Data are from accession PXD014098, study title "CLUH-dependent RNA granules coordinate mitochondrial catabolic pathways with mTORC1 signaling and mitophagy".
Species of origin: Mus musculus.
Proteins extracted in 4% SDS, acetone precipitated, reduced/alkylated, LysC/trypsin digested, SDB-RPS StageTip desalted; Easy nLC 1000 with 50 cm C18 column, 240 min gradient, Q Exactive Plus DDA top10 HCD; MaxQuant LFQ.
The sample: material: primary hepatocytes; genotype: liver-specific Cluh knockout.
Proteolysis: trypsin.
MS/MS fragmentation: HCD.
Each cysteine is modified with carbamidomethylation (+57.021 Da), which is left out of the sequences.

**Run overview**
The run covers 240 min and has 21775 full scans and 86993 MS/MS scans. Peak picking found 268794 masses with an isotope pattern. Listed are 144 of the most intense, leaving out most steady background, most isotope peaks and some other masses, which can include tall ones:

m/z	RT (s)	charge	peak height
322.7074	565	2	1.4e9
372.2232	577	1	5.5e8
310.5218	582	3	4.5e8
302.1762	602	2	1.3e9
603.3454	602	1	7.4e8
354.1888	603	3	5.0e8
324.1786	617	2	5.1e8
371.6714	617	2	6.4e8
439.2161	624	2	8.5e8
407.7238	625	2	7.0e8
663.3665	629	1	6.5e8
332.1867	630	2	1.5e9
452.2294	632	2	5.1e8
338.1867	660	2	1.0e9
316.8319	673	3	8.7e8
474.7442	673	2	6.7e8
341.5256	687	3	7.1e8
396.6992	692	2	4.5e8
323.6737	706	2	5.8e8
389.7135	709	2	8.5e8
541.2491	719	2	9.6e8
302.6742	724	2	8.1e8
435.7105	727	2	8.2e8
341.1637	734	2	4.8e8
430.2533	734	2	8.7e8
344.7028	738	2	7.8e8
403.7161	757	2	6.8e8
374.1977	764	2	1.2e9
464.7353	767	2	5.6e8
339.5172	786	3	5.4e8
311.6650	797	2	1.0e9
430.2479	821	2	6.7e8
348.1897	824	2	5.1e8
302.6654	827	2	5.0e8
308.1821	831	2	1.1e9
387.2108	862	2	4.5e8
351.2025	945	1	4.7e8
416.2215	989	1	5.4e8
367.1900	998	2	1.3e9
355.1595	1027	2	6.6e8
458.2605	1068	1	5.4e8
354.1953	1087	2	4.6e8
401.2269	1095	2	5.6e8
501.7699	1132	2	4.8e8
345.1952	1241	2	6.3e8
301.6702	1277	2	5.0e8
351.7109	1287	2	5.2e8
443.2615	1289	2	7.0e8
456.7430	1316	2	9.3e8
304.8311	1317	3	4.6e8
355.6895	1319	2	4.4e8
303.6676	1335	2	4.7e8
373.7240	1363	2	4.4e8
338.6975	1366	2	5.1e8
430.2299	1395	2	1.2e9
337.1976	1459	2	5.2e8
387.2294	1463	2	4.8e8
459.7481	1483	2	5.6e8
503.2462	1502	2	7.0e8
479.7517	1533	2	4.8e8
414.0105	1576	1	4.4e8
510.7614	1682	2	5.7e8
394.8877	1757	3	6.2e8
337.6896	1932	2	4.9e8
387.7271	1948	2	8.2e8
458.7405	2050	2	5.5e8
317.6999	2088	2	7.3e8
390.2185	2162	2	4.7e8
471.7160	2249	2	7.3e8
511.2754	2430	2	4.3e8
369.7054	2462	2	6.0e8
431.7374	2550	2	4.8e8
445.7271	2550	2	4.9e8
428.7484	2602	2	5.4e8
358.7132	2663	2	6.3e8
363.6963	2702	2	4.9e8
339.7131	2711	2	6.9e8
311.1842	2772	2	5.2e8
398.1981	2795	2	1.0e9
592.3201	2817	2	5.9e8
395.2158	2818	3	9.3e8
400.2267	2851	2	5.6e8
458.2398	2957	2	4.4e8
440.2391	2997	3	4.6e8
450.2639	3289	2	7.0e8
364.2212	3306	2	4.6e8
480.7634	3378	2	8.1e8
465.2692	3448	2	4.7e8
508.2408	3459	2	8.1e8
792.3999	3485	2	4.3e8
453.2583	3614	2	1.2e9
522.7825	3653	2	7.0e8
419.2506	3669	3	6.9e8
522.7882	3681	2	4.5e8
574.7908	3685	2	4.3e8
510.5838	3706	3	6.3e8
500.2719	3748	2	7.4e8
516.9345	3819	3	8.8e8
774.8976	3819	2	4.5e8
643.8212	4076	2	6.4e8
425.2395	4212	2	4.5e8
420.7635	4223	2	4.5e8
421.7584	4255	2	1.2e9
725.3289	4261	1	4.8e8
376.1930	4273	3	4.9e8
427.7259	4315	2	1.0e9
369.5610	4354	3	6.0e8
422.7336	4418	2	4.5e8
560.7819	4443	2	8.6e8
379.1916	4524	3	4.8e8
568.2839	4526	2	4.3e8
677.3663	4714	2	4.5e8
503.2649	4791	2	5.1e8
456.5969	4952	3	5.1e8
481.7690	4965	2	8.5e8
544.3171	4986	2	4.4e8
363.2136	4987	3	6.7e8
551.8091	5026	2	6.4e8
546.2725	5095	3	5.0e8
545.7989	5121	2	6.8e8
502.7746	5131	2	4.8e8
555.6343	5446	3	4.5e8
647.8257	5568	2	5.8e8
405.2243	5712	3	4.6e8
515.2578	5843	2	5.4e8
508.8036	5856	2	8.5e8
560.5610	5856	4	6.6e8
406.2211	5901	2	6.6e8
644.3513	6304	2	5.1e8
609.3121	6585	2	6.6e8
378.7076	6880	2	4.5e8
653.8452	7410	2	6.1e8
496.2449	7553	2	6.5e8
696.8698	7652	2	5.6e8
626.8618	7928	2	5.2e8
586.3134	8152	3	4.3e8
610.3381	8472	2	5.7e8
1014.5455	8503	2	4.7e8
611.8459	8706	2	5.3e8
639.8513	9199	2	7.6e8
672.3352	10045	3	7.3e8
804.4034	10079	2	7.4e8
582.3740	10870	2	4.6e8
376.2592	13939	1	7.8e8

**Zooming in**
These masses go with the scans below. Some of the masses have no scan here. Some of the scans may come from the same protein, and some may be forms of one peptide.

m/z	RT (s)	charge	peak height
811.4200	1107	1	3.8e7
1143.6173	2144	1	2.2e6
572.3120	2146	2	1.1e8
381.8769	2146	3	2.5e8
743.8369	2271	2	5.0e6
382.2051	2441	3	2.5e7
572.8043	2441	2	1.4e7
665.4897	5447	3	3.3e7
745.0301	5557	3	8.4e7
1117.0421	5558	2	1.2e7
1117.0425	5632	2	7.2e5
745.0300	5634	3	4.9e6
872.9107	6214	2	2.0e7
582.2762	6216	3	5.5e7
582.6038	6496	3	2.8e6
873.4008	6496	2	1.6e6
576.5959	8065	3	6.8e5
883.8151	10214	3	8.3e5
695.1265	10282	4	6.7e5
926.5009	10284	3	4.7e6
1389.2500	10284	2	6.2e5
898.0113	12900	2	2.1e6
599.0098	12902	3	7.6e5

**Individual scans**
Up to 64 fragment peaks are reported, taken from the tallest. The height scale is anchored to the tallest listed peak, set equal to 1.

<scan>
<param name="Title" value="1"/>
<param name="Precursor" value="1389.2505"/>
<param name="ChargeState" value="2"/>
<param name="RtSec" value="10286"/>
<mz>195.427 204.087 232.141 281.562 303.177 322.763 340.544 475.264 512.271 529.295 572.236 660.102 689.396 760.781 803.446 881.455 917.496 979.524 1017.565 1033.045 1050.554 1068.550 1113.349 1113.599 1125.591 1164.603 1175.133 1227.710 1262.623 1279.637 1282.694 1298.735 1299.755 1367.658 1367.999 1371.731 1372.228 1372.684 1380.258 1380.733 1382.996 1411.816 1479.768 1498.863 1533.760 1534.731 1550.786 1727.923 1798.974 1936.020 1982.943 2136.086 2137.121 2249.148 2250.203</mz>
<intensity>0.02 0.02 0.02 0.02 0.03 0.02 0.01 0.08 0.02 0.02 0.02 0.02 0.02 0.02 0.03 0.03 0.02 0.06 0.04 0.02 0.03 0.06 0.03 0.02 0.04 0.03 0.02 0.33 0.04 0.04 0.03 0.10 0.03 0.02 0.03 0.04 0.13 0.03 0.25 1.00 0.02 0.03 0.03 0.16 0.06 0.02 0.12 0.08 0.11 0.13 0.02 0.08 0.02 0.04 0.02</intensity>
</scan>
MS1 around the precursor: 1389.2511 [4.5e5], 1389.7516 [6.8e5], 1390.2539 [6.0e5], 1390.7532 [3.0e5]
Rank 1: QSTLVIAEHANDSLAPITLNTITAAGR
ID confidence: almost certain, 99%
Labelled peaks: 232.14 (y2), 303.18 (y3), 475.26 (y5), 512.27 (b5-17), 529.30 (b5), 689.40 (y7), 803.45 (y8), 979.52 (b9), 1017.57 (y10), 1033.05 (y20^2), 1050.55 (b10), 1068.55 (y21^2), 1164.60 (b11), 1227.71 (y12), 1262.62 (b12-17), 1279.64 (b12), 1298.74 (y13), 1380.26 (parent-18^2), 1380.73 (parent-17^2), 1411.82 (y14), 1479.77 (b14), 1498.86 (y15), 1533.76 (b15-17), 1550.79 (b15), 1727.92 (y17), 1798.97 (y18), 1936.02 (y19), 2136.09 (y21), 2249.15 (y22)

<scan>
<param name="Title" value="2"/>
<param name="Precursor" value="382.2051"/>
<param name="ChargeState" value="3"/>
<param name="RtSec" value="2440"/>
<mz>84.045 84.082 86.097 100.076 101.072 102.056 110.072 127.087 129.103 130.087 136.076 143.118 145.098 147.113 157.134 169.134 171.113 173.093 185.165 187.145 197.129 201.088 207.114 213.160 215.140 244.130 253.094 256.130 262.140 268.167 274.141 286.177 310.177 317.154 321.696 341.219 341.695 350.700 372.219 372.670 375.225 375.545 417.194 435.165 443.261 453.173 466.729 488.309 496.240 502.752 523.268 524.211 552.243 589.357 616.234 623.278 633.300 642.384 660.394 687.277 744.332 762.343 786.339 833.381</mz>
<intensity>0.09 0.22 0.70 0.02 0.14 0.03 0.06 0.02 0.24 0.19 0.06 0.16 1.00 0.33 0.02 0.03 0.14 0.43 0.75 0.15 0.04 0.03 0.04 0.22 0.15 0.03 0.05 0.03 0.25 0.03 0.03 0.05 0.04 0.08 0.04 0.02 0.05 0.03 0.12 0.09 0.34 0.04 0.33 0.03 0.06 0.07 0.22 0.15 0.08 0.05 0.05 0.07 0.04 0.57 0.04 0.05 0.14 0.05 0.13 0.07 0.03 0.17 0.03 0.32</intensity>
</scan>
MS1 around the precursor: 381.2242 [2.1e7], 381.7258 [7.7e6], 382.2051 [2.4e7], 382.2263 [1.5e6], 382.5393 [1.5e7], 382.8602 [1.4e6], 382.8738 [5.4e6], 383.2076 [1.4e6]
Rank 1: VLVAQ(+0.98)HDAYK
ID confidence: almost certain, 99%
Labelled peaks: 84.08 (imm(K-17)), 86.10 (imm(L/I)), 110.07 (imm(H)), 129.10 (y1-18), 130.09 (y1-17), 136.08 (imm(Y)), 143.12 (internal VA-28), 147.11 (y1), 171.11 (internal VA), 173.09 (internal AQ(+0.98)-28), 185.17 (a2), 201.09 (internal AQ(+0.98)), 213.16 (b2), 253.09 (internal HD), 310.18 (y2), 317.15 (y5^2), 372.67 (y6-18^2), 417.19 (y7^2), 453.17 (internal AQ(+0.98)HD), 466.73 (y8^2), 496.24 (y4), 523.27 (y9^2), 633.30 (y5), 744.33 (y6-18), 762.34 (y6), 833.38 (y7)

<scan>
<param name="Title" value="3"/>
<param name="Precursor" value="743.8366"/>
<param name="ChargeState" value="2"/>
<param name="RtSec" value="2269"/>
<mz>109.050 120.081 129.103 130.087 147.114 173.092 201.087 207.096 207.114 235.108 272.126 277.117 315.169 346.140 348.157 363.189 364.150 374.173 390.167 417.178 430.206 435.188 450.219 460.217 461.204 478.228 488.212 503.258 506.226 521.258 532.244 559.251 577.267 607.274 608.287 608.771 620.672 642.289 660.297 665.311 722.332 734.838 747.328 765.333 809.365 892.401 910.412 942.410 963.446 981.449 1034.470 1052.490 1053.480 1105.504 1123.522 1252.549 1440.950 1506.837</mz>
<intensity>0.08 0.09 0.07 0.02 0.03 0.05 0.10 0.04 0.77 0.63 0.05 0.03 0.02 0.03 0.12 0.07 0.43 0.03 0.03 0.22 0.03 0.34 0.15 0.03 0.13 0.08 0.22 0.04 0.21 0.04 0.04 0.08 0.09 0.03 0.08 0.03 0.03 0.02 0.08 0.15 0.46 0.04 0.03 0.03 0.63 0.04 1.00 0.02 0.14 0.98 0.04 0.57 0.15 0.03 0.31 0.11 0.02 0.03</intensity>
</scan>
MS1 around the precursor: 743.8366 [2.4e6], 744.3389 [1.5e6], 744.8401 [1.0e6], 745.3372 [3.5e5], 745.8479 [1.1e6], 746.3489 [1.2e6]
Rank 1: SFEAAATSGGSASSEK
ID confidence: almost certain, 99%
Labelled peaks: 120.08 (imm(F)), 129.10 (y1-18), 130.09 (y1-17), 147.11 (y1), 173.09 (internal AT), 201.09 (internal EA), 207.11 (a2), 235.11 (b2), 272.13 (internal EAA), 277.12 (internal FE), 346.14 (b3-18), 348.16 (internal FEA), 363.19 (y3), 364.15 (b3), 417.18 (b4-18), 435.19 (b4), 450.22 (y4), 478.23 (a5), 488.21 (b5-18), 506.23 (b5), 521.26 (y5), 559.25 (b6-18), 577.27 (b6), 608.29 (y6), 660.30 (b7-18), 665.31 (y7), 722.33 (y8), 734.84 (parent-18^2), 747.33 (b8-18), 809.37 (y9), 892.40 (y10-18), 910.41 (y10), 963.45 (y11-18), 981.45 (y11), 1034.47 (y12-18), 1052.49 (y12), 1105.50 (y13-18), 1123.52 (y13)

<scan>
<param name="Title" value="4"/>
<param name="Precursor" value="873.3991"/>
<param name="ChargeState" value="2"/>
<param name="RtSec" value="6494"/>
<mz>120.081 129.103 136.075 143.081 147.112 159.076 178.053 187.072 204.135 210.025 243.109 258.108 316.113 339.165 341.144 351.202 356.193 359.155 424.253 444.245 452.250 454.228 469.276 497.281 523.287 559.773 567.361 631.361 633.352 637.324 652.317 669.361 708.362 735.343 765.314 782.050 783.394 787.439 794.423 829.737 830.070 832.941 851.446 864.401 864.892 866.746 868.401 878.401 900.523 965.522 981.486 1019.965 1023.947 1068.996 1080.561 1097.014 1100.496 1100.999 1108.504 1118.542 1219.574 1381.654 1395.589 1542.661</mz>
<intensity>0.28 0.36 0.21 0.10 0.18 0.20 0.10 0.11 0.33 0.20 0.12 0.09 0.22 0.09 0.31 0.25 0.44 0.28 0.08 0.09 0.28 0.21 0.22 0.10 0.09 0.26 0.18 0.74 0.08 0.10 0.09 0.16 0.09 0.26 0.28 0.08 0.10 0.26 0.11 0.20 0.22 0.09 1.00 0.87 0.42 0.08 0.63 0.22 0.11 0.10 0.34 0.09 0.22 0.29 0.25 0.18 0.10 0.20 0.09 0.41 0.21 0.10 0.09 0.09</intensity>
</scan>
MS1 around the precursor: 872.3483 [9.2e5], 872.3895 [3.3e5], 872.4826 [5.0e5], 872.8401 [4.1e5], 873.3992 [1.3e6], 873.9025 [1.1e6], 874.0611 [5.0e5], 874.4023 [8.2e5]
Rank 1: Q(+0.98)FSYTHICAGASAFGK
ID confidence: almost certain, 98%
Labelled peaks: 120.08 (imm(F)), 129.10 (y1-18), 136.08 (imm(Y)), 147.11 (y1), 204.14 (y2), 351.20 (y3), 559.77 (y11^2), 637.32 (y7), 708.36 (y8), 735.34 (y14^2), 765.31 (b6), 864.40 (parent-18^2), 864.89 (parent-17^2), 868.40 (y9), 878.40 (b7), 981.49 (y10), 1118.54 (y11), 1219.57 (y12), 1395.59 (b13), 1542.66 (b14)

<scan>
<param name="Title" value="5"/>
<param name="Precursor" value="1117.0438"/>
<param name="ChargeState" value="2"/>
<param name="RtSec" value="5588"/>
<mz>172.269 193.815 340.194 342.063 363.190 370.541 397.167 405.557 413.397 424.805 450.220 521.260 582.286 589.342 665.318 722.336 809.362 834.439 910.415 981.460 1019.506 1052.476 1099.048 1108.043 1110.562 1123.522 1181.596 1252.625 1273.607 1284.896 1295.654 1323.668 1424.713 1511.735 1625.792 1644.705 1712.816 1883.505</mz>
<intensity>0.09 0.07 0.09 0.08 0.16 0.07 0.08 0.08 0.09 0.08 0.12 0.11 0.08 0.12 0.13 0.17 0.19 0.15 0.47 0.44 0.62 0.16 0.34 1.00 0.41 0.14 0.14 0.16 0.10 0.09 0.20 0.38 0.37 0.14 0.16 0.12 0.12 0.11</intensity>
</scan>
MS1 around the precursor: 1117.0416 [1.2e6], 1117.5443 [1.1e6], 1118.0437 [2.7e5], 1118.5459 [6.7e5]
Relative to scan 3, this peptide measures about 746.41 Da heavier. Shared peaks include that scan's y5, y7, y8, y9, y10, y11, y12 and y13. Moved by the same mass: that scan's b3 to 1110.56 (b10 here), b4 to 1181.60 (b11 here), b5 to 1252.63 (b12 here), b6 to 1323.67 (b13 here).
Rank 1: VFSVRGTSFEAAATSGGSASSEK
ID confidence: almost certain, 99%
Labelled peaks: 363.19 (y3), 450.22 (y4), 521.26 (y5), 582.29 (b11-18^2), 589.34 (b5), 665.32 (y7), 722.34 (y8), 809.36 (y9), 834.44 (b8), 910.42 (y10), 981.46 (y11), 1052.48 (y12), 1108.04 (parent-18^2), 1110.56 (b10), 1123.52 (y13), 1181.60 (b11), 1252.63 (b12), 1323.67 (b13), 1424.71 (b14), 1511.74 (b15), 1625.79 (b17), 1644.71 (y18), 1712.82 (b18)

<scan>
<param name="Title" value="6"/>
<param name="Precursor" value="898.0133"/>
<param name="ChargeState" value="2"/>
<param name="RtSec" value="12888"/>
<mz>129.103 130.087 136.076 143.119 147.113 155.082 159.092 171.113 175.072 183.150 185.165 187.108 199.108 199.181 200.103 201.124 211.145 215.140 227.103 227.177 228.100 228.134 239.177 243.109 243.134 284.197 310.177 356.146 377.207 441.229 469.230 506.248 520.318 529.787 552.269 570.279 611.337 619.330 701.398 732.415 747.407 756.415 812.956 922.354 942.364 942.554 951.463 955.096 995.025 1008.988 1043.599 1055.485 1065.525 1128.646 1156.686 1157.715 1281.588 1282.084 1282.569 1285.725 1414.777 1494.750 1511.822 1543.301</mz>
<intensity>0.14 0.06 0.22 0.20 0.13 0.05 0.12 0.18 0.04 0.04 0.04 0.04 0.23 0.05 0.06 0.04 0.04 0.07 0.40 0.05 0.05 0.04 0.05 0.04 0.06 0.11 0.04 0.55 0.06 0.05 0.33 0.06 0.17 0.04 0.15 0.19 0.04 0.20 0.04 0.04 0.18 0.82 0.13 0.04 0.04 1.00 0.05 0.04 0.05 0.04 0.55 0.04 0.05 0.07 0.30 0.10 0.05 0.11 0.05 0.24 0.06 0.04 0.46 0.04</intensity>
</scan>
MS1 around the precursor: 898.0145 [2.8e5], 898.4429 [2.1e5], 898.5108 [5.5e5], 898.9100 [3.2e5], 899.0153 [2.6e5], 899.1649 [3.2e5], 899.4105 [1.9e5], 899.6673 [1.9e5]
Rank 1: GLLPEELTPLILETQ(+0.98)K
ID confidence: almost certain, 98%
Labelled peaks: 129.10 (y1-18), 130.09 (y1-17), 143.12 (a2), 147.11 (y1), 171.11 (b2), 183.15 (internal LP-28), 199.11 (internal TP), 199.18 (internal LL-28), 211.15 (internal LP), 215.14 (internal LT), 227.10 (internal PE), 227.18 (internal LL), 243.13 (internal EL), 284.20 (b3), 356.15 (internal PEE), 377.21 (y3), 469.23 (internal LPEE), 506.25 (y4), 570.28 (internal PEELT), 619.33 (y5), 732.42 (y6), 747.41 (y13-18^2), 756.42 (y13^2), 812.96 (y14^2), 942.55 (y8), 1043.60 (y9), 1156.69 (y10), 1285.73 (y11), 1414.78 (y12), 1511.82 (y13)

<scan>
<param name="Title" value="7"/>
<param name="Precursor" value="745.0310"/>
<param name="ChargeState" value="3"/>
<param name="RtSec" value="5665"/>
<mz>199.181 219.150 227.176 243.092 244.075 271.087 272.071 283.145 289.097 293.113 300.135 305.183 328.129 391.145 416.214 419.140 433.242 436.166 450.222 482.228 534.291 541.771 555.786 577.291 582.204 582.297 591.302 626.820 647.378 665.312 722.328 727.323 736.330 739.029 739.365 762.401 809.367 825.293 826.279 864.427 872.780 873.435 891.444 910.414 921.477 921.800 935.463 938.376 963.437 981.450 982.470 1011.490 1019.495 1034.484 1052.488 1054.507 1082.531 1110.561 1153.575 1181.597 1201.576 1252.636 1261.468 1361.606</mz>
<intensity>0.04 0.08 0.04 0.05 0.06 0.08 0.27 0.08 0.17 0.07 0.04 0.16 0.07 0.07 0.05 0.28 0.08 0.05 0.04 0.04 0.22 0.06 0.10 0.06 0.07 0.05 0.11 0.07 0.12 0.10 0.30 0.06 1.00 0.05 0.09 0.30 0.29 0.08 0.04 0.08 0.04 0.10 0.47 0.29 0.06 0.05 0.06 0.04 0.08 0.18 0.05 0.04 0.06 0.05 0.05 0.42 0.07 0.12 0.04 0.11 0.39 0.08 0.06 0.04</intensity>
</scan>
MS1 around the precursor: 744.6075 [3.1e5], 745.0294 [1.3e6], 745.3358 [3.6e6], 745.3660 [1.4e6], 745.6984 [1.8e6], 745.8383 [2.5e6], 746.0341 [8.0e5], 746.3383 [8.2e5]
Same neutral mass as scan 5, in a different charge state. Recurring here: scan 5's b12, y4, y7, y8, y9, y10, y11 and y12.
Rank 1: VFSVRGTSFEAAATSGGSASSEK
ID confidence: highly likely, 90%
Labelled peaks: 219.15 (a2), 433.24 (b4), 450.22 (y4), 482.23 (y11-18^2), 555.79 (b10^2), 582.30 (b11-18^2), 591.30 (b11^2), 626.82 (b12^2), 665.31 (y7), 722.33 (y8), 739.03 (parent-18^3), 739.37 (parent-18^3 M+1), 809.37 (y9), 910.41 (y10), 963.44 (y11-18), 981.45 (y11), 1034.48 (y12-18), 1052.49 (y12), 1110.56 (b10), 1181.60 (b11), 1252.64 (b12)

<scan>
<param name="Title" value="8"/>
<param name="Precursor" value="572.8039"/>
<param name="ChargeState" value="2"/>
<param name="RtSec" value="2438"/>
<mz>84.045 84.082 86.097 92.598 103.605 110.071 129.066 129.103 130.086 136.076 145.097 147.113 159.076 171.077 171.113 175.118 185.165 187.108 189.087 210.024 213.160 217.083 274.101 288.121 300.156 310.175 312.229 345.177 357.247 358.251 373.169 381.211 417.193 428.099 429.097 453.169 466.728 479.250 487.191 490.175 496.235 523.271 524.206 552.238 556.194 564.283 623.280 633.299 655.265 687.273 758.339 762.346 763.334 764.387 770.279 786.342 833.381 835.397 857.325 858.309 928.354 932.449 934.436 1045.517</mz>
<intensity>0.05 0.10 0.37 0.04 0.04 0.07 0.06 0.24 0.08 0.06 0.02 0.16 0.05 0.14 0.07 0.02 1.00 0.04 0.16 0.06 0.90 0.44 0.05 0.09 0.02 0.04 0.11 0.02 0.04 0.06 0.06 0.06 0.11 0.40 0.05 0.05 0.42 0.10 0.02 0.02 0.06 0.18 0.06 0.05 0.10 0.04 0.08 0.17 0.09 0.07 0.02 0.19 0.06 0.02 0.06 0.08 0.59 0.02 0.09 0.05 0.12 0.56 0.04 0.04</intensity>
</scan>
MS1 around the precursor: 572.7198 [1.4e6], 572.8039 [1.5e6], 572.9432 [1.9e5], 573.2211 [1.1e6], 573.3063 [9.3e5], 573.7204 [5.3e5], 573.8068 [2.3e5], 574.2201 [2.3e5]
Same neutral mass as scan 2, at another charge and at about the same time. Shared peaks include that scan's y2, y4, y5, y6, y7, y7^2, y8^2 and y9^2.
Rank 1: VLVAQ(+0.98)HDAYK
ID confidence: almost certain, 99%
Labelled peaks: 84.08 (imm(K-17)), 86.10 (imm(L/I)), 110.07 (imm(H)), 129.10 (y1-18), 130.09 (y1-17), 136.08 (imm(Y)), 147.11 (y1), 171.11 (internal VA), 185.17 (a2), 213.16 (b2), 300.16 (internal VAQ(+0.98)), 310.18 (y2), 312.23 (b3), 381.21 (y3), 417.19 (y7^2), 466.73 (y8^2), 487.19 (internal HDAY), 496.24 (y4), 523.27 (y9^2), 633.30 (y5), 762.35 (y6), 764.39 (b7), 833.38 (y7), 932.45 (y8)

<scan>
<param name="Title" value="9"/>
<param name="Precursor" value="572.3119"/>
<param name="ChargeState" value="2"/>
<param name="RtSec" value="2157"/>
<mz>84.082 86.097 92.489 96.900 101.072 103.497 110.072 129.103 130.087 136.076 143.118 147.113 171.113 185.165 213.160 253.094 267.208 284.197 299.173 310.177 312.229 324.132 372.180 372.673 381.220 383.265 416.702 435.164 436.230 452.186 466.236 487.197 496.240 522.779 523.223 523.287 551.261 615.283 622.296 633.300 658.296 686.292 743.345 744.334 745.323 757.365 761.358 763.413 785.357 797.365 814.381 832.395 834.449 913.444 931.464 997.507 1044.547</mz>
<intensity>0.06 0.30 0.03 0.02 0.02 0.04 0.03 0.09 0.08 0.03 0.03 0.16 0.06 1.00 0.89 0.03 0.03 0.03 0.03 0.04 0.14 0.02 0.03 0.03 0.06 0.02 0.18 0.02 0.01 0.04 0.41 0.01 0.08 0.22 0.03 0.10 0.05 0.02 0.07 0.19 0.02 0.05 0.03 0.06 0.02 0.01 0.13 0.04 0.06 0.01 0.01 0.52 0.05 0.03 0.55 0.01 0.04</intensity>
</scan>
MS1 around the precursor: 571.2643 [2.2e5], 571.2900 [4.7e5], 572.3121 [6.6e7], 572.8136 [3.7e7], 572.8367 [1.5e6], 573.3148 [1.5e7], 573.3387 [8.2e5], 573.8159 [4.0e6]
Relative to scan 8, the neutral mass is about 0.98 Da lighter. Recurring here: that scan's b2, b3, y1, y2, y4 and y5. Moved by the same mass, divided by the ion's charge: scan 8's b7 to 763.41, y6 to 761.36, y7 to 832.40, y7^2 to 416.70, y8 to 931.46.
Rank 1: VLVAQHDAYK
ID confidence: almost certain, 99%
Labelled peaks: 84.08 (imm(K-17)), 86.10 (imm(L/I)), 101.07 (imm(Q)), 110.07 (imm(H)), 129.10 (y1-18), 130.09 (y1-17), 136.08 (imm(Y)), 143.12 (internal VA-28), 147.11 (y1), 171.11 (internal VA), 185.17 (a2), 213.16 (b2), 253.09 (internal HD), 284.20 (internal LVA), 299.17 (internal VAQ), 310.18 (y2), 312.23 (b3), 324.13 (internal HDA), 372.18 (y6-18^2), 372.67 (y6-17^2), 383.27 (b4), 416.70 (y7^2), 436.23 (internal VAQH), 452.19 (internal AQHD), 466.24 (y8^2), 487.20 (internal HDAY), 496.24 (y4), 522.78 (y9^2), 633.30 (y5), 743.35 (y6-18), 744.33 (y6-17), 761.36 (y6), 763.41 (b7), 814.38 (y7-18), 832.40 (y7), 834.45 (b8), 931.46 (y8), 997.51 (b9), 1044.55 (y9)

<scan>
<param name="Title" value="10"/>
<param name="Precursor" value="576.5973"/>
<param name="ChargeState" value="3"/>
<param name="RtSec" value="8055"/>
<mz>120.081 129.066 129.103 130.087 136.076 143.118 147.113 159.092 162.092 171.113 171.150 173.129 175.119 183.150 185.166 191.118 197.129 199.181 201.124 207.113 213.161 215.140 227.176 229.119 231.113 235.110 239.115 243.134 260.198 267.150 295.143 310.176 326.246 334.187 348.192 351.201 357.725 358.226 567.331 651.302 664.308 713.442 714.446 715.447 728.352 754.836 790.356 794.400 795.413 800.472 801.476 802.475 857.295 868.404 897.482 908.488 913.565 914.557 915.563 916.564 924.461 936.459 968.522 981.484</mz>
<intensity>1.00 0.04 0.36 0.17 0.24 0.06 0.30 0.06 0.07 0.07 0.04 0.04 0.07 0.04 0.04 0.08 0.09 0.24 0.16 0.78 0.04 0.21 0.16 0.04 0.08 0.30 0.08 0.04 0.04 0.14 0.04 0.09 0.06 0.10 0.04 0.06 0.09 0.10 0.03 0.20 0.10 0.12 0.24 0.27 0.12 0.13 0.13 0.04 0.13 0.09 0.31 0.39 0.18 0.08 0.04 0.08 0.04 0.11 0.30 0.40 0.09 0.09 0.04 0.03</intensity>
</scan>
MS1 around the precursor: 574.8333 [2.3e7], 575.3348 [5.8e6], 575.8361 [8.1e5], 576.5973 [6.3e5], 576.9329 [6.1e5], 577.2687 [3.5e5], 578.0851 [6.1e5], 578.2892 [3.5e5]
Relative to scan 4, the neutral mass is about 18.01 Da lighter. Recurring here: scan 4's y1, y3, y9 and y10.
Rank 1: (-17.03)-QFSYTHICAGASAFGK
ID confidence: about even, 55%
Labelled peaks: 120.08 (imm(F)), 129.10 (y1-18), 130.09 (y1-17), 136.08 (imm(Y)), 147.11 (y1), 231.11 (a2), 351.20 (y3), 868.40 (y9), 981.48 (y10)

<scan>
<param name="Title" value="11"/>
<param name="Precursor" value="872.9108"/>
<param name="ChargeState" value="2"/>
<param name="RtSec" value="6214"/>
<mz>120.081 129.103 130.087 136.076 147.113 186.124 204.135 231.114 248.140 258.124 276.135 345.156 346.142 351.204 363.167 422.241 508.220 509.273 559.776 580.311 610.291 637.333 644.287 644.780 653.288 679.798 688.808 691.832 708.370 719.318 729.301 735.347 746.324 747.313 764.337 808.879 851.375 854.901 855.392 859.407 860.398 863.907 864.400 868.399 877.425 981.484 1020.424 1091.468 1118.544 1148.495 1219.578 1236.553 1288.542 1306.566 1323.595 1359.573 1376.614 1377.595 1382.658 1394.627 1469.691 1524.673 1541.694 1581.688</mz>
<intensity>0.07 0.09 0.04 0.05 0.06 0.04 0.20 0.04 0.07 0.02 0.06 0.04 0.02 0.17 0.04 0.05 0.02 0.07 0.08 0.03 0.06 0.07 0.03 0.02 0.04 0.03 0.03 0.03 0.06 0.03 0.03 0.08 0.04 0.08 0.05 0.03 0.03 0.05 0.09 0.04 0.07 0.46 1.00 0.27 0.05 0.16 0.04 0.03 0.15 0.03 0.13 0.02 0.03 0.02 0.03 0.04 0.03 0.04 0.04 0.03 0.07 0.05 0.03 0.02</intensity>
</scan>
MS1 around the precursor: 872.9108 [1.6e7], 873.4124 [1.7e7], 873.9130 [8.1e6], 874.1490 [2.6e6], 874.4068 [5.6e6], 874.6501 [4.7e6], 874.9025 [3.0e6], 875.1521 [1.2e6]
Relative to scan 4, this peptide measures about 0.98 Da lighter. Shared peaks include that scan's y3, y7, y8, y9, y10, y11, y11^2 and y14^2. Moved by the same mass: scan 4's b6 to 764.34, b7 to 877.43, b13 to 1394.63, b14 to 1541.69.
Rank 1: QFSYTHICAGASAFGK
ID confidence: almost certain, 99%
Labelled peaks: 120.08 (imm(F)), 129.10 (y1-18), 130.09 (y1-17), 136.08 (imm(Y)), 147.11 (y1), 186.12 (y2-18), 204.14 (y2), 248.14 (a2), 258.12 (b2-18), 276.14 (b2), 345.16 (b3-18), 346.14 (b3-17), 351.20 (y3), 363.17 (b3), 422.24 (y4), 508.22 (b4-18), 509.27 (y5), 559.78 (y11^2), 580.31 (y6), 637.33 (y7), 653.29 (b12-18^2), 688.81 (b13-18^2), 691.83 (y13^2), 708.37 (y8), 735.35 (y14^2), 746.32 (b6-18), 747.31 (b6-17), 764.34 (b6), 808.88 (y15^2), 851.38 (y9-17), 859.41 (b7-18), 860.40 (b7-17), 863.91 (parent-18^2), 864.40 (parent-17^2), 868.40 (y9), 877.43 (b7), 981.48 (y10), 1020.42 (b8-17), 1091.47 (b9-17), 1118.54 (y11), 1148.50 (b10-17), 1236.55 (b11), 1306.57 (b12-17), 1323.60 (b12), 1376.61 (b13-18), 1377.60 (b13-17), 1382.66 (y13), 1394.63 (b13), 1469.69 (y14), 1524.67 (b14-17), 1541.69 (b14), 1581.69 (b15-17)

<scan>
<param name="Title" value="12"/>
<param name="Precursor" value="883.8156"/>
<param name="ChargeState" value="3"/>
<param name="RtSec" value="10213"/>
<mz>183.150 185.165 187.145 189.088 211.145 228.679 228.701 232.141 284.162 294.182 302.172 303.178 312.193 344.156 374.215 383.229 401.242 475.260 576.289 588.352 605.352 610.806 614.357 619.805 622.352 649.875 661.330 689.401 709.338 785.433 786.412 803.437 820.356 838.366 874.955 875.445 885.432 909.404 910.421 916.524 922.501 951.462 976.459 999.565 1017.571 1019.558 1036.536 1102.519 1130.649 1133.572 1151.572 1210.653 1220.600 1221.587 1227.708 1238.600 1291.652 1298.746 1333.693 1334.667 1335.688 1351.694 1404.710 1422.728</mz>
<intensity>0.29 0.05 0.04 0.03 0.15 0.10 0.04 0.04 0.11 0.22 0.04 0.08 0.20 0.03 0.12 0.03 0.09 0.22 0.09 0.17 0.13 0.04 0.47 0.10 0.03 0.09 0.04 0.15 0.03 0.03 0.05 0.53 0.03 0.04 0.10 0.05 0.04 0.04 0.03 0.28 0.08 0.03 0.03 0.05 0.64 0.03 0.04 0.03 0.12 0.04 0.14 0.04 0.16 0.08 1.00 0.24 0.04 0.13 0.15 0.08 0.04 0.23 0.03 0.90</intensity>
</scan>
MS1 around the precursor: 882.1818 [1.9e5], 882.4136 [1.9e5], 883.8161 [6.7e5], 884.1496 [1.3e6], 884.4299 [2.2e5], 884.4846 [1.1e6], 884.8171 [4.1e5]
Relative to scan 1, this peptide measures about 128.06 Da lighter. The peaks in common include scan 1's y2, y3, y5, y7, y8, y10, y12 and y13. Shifted by that mass: scan 1's b5 to 401.24 (b4 here), b10 to 922.50 (b9 here), b11 to 1036.54 (b10 here), b12 to 1151.57 (b11 here), b14 to 1351.69 (b13 here).
Rank 1: STLVIAEHANDSLAPITLNTITAAGR
ID confidence: almost certain, 99%
Labelled peaks: 183.15 (internal PI-28), 189.09 (b2), 211.15 (internal PI), 232.14 (y2), 284.16 (b3-18), 294.18 (internal PIT-18), 302.17 (b3), 303.18 (y3), 312.19 (internal PIT), 374.22 (y4), 383.23 (b4-18), 401.24 (b4), 475.26 (y5), 576.29 (b11^2), 588.35 (y6), 605.35 (y12-18^2), 610.81 (b12-18^2), 614.36 (y12^2), 619.81 (b12^2), 649.88 (y13^2), 689.40 (y7), 785.43 (y8-18), 786.41 (y8-17), 803.44 (y8), 916.52 (y9), 922.50 (b9), 999.57 (y10-18), 1017.57 (y10), 1036.54 (b10), 1130.65 (y11), 1133.57 (b11-18), 1151.57 (b11), 1220.60 (b12-18), 1221.59 (b12-17), 1227.71 (y12), 1238.60 (b12), 1298.75 (y13), 1334.67 (b13-17), 1351.69 (b13), 1404.71 (b14-18), 1422.73 (b14)

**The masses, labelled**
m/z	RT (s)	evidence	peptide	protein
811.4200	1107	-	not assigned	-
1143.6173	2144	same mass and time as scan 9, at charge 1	VLVAQHDAYK	Etfa
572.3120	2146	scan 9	VLVAQHDAYK	Etfa
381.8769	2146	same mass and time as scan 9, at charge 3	VLVAQHDAYK	Etfa
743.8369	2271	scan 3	SFEAAATSGGSASSEK	Etfa
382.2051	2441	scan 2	VLVAQ(+0.98)HDAYK	Etfa
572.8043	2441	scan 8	VLVAQ(+0.98)HDAYK	Etfa
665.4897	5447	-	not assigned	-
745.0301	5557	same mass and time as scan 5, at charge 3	VFSVRGTSFEAAATSGGSASSEK	Etfa
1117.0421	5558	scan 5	VFSVRGTSFEAAATSGGSASSEK	Etfa
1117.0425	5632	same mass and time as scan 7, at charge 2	VFSVRGTSFEAAATSGGSASSEK	Etfa
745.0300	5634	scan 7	VFSVRGTSFEAAATSGGSASSEK	Etfa
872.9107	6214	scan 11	QFSYTHICAGASAFGK	Etfa
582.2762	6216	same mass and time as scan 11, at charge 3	QFSYTHICAGASAFGK	Etfa
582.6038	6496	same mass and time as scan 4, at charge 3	Q(+0.98)FSYTHICAGASAFGK	Etfa
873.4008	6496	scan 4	Q(+0.98)FSYTHICAGASAFGK	Etfa
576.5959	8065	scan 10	(-17.03)-QFSYTHICAGASAFGK (uncertain)	Etfa, if the peptide is right
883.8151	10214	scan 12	STLVIAEHANDSLAPITLNTITAAGR	Etfa
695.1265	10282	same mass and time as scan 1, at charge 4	QSTLVIAEHANDSLAPITLNTITAAGR	Etfa
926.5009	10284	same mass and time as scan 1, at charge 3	QSTLVIAEHANDSLAPITLNTITAAGR	Etfa
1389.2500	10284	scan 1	QSTLVIAEHANDSLAPITLNTITAAGR	Etfa
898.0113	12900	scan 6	GLLPEELTPLILETQ(+0.98)K	Etfa
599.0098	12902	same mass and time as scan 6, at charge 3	GLLPEELTPLILETQ(+0.98)K	Etfa

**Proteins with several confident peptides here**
- Scans 1, 2, 3, 4, 5, 6, 7, 8, 9, 11 and 12: 7 peptides of Electron transfer flavoprotein subunit alpha, mitochondrial (Etfa, Q99LC5). These scans cover residues 20-46, 76-117 and 165-187 of its 333 residues. Scan 10 may belong here too.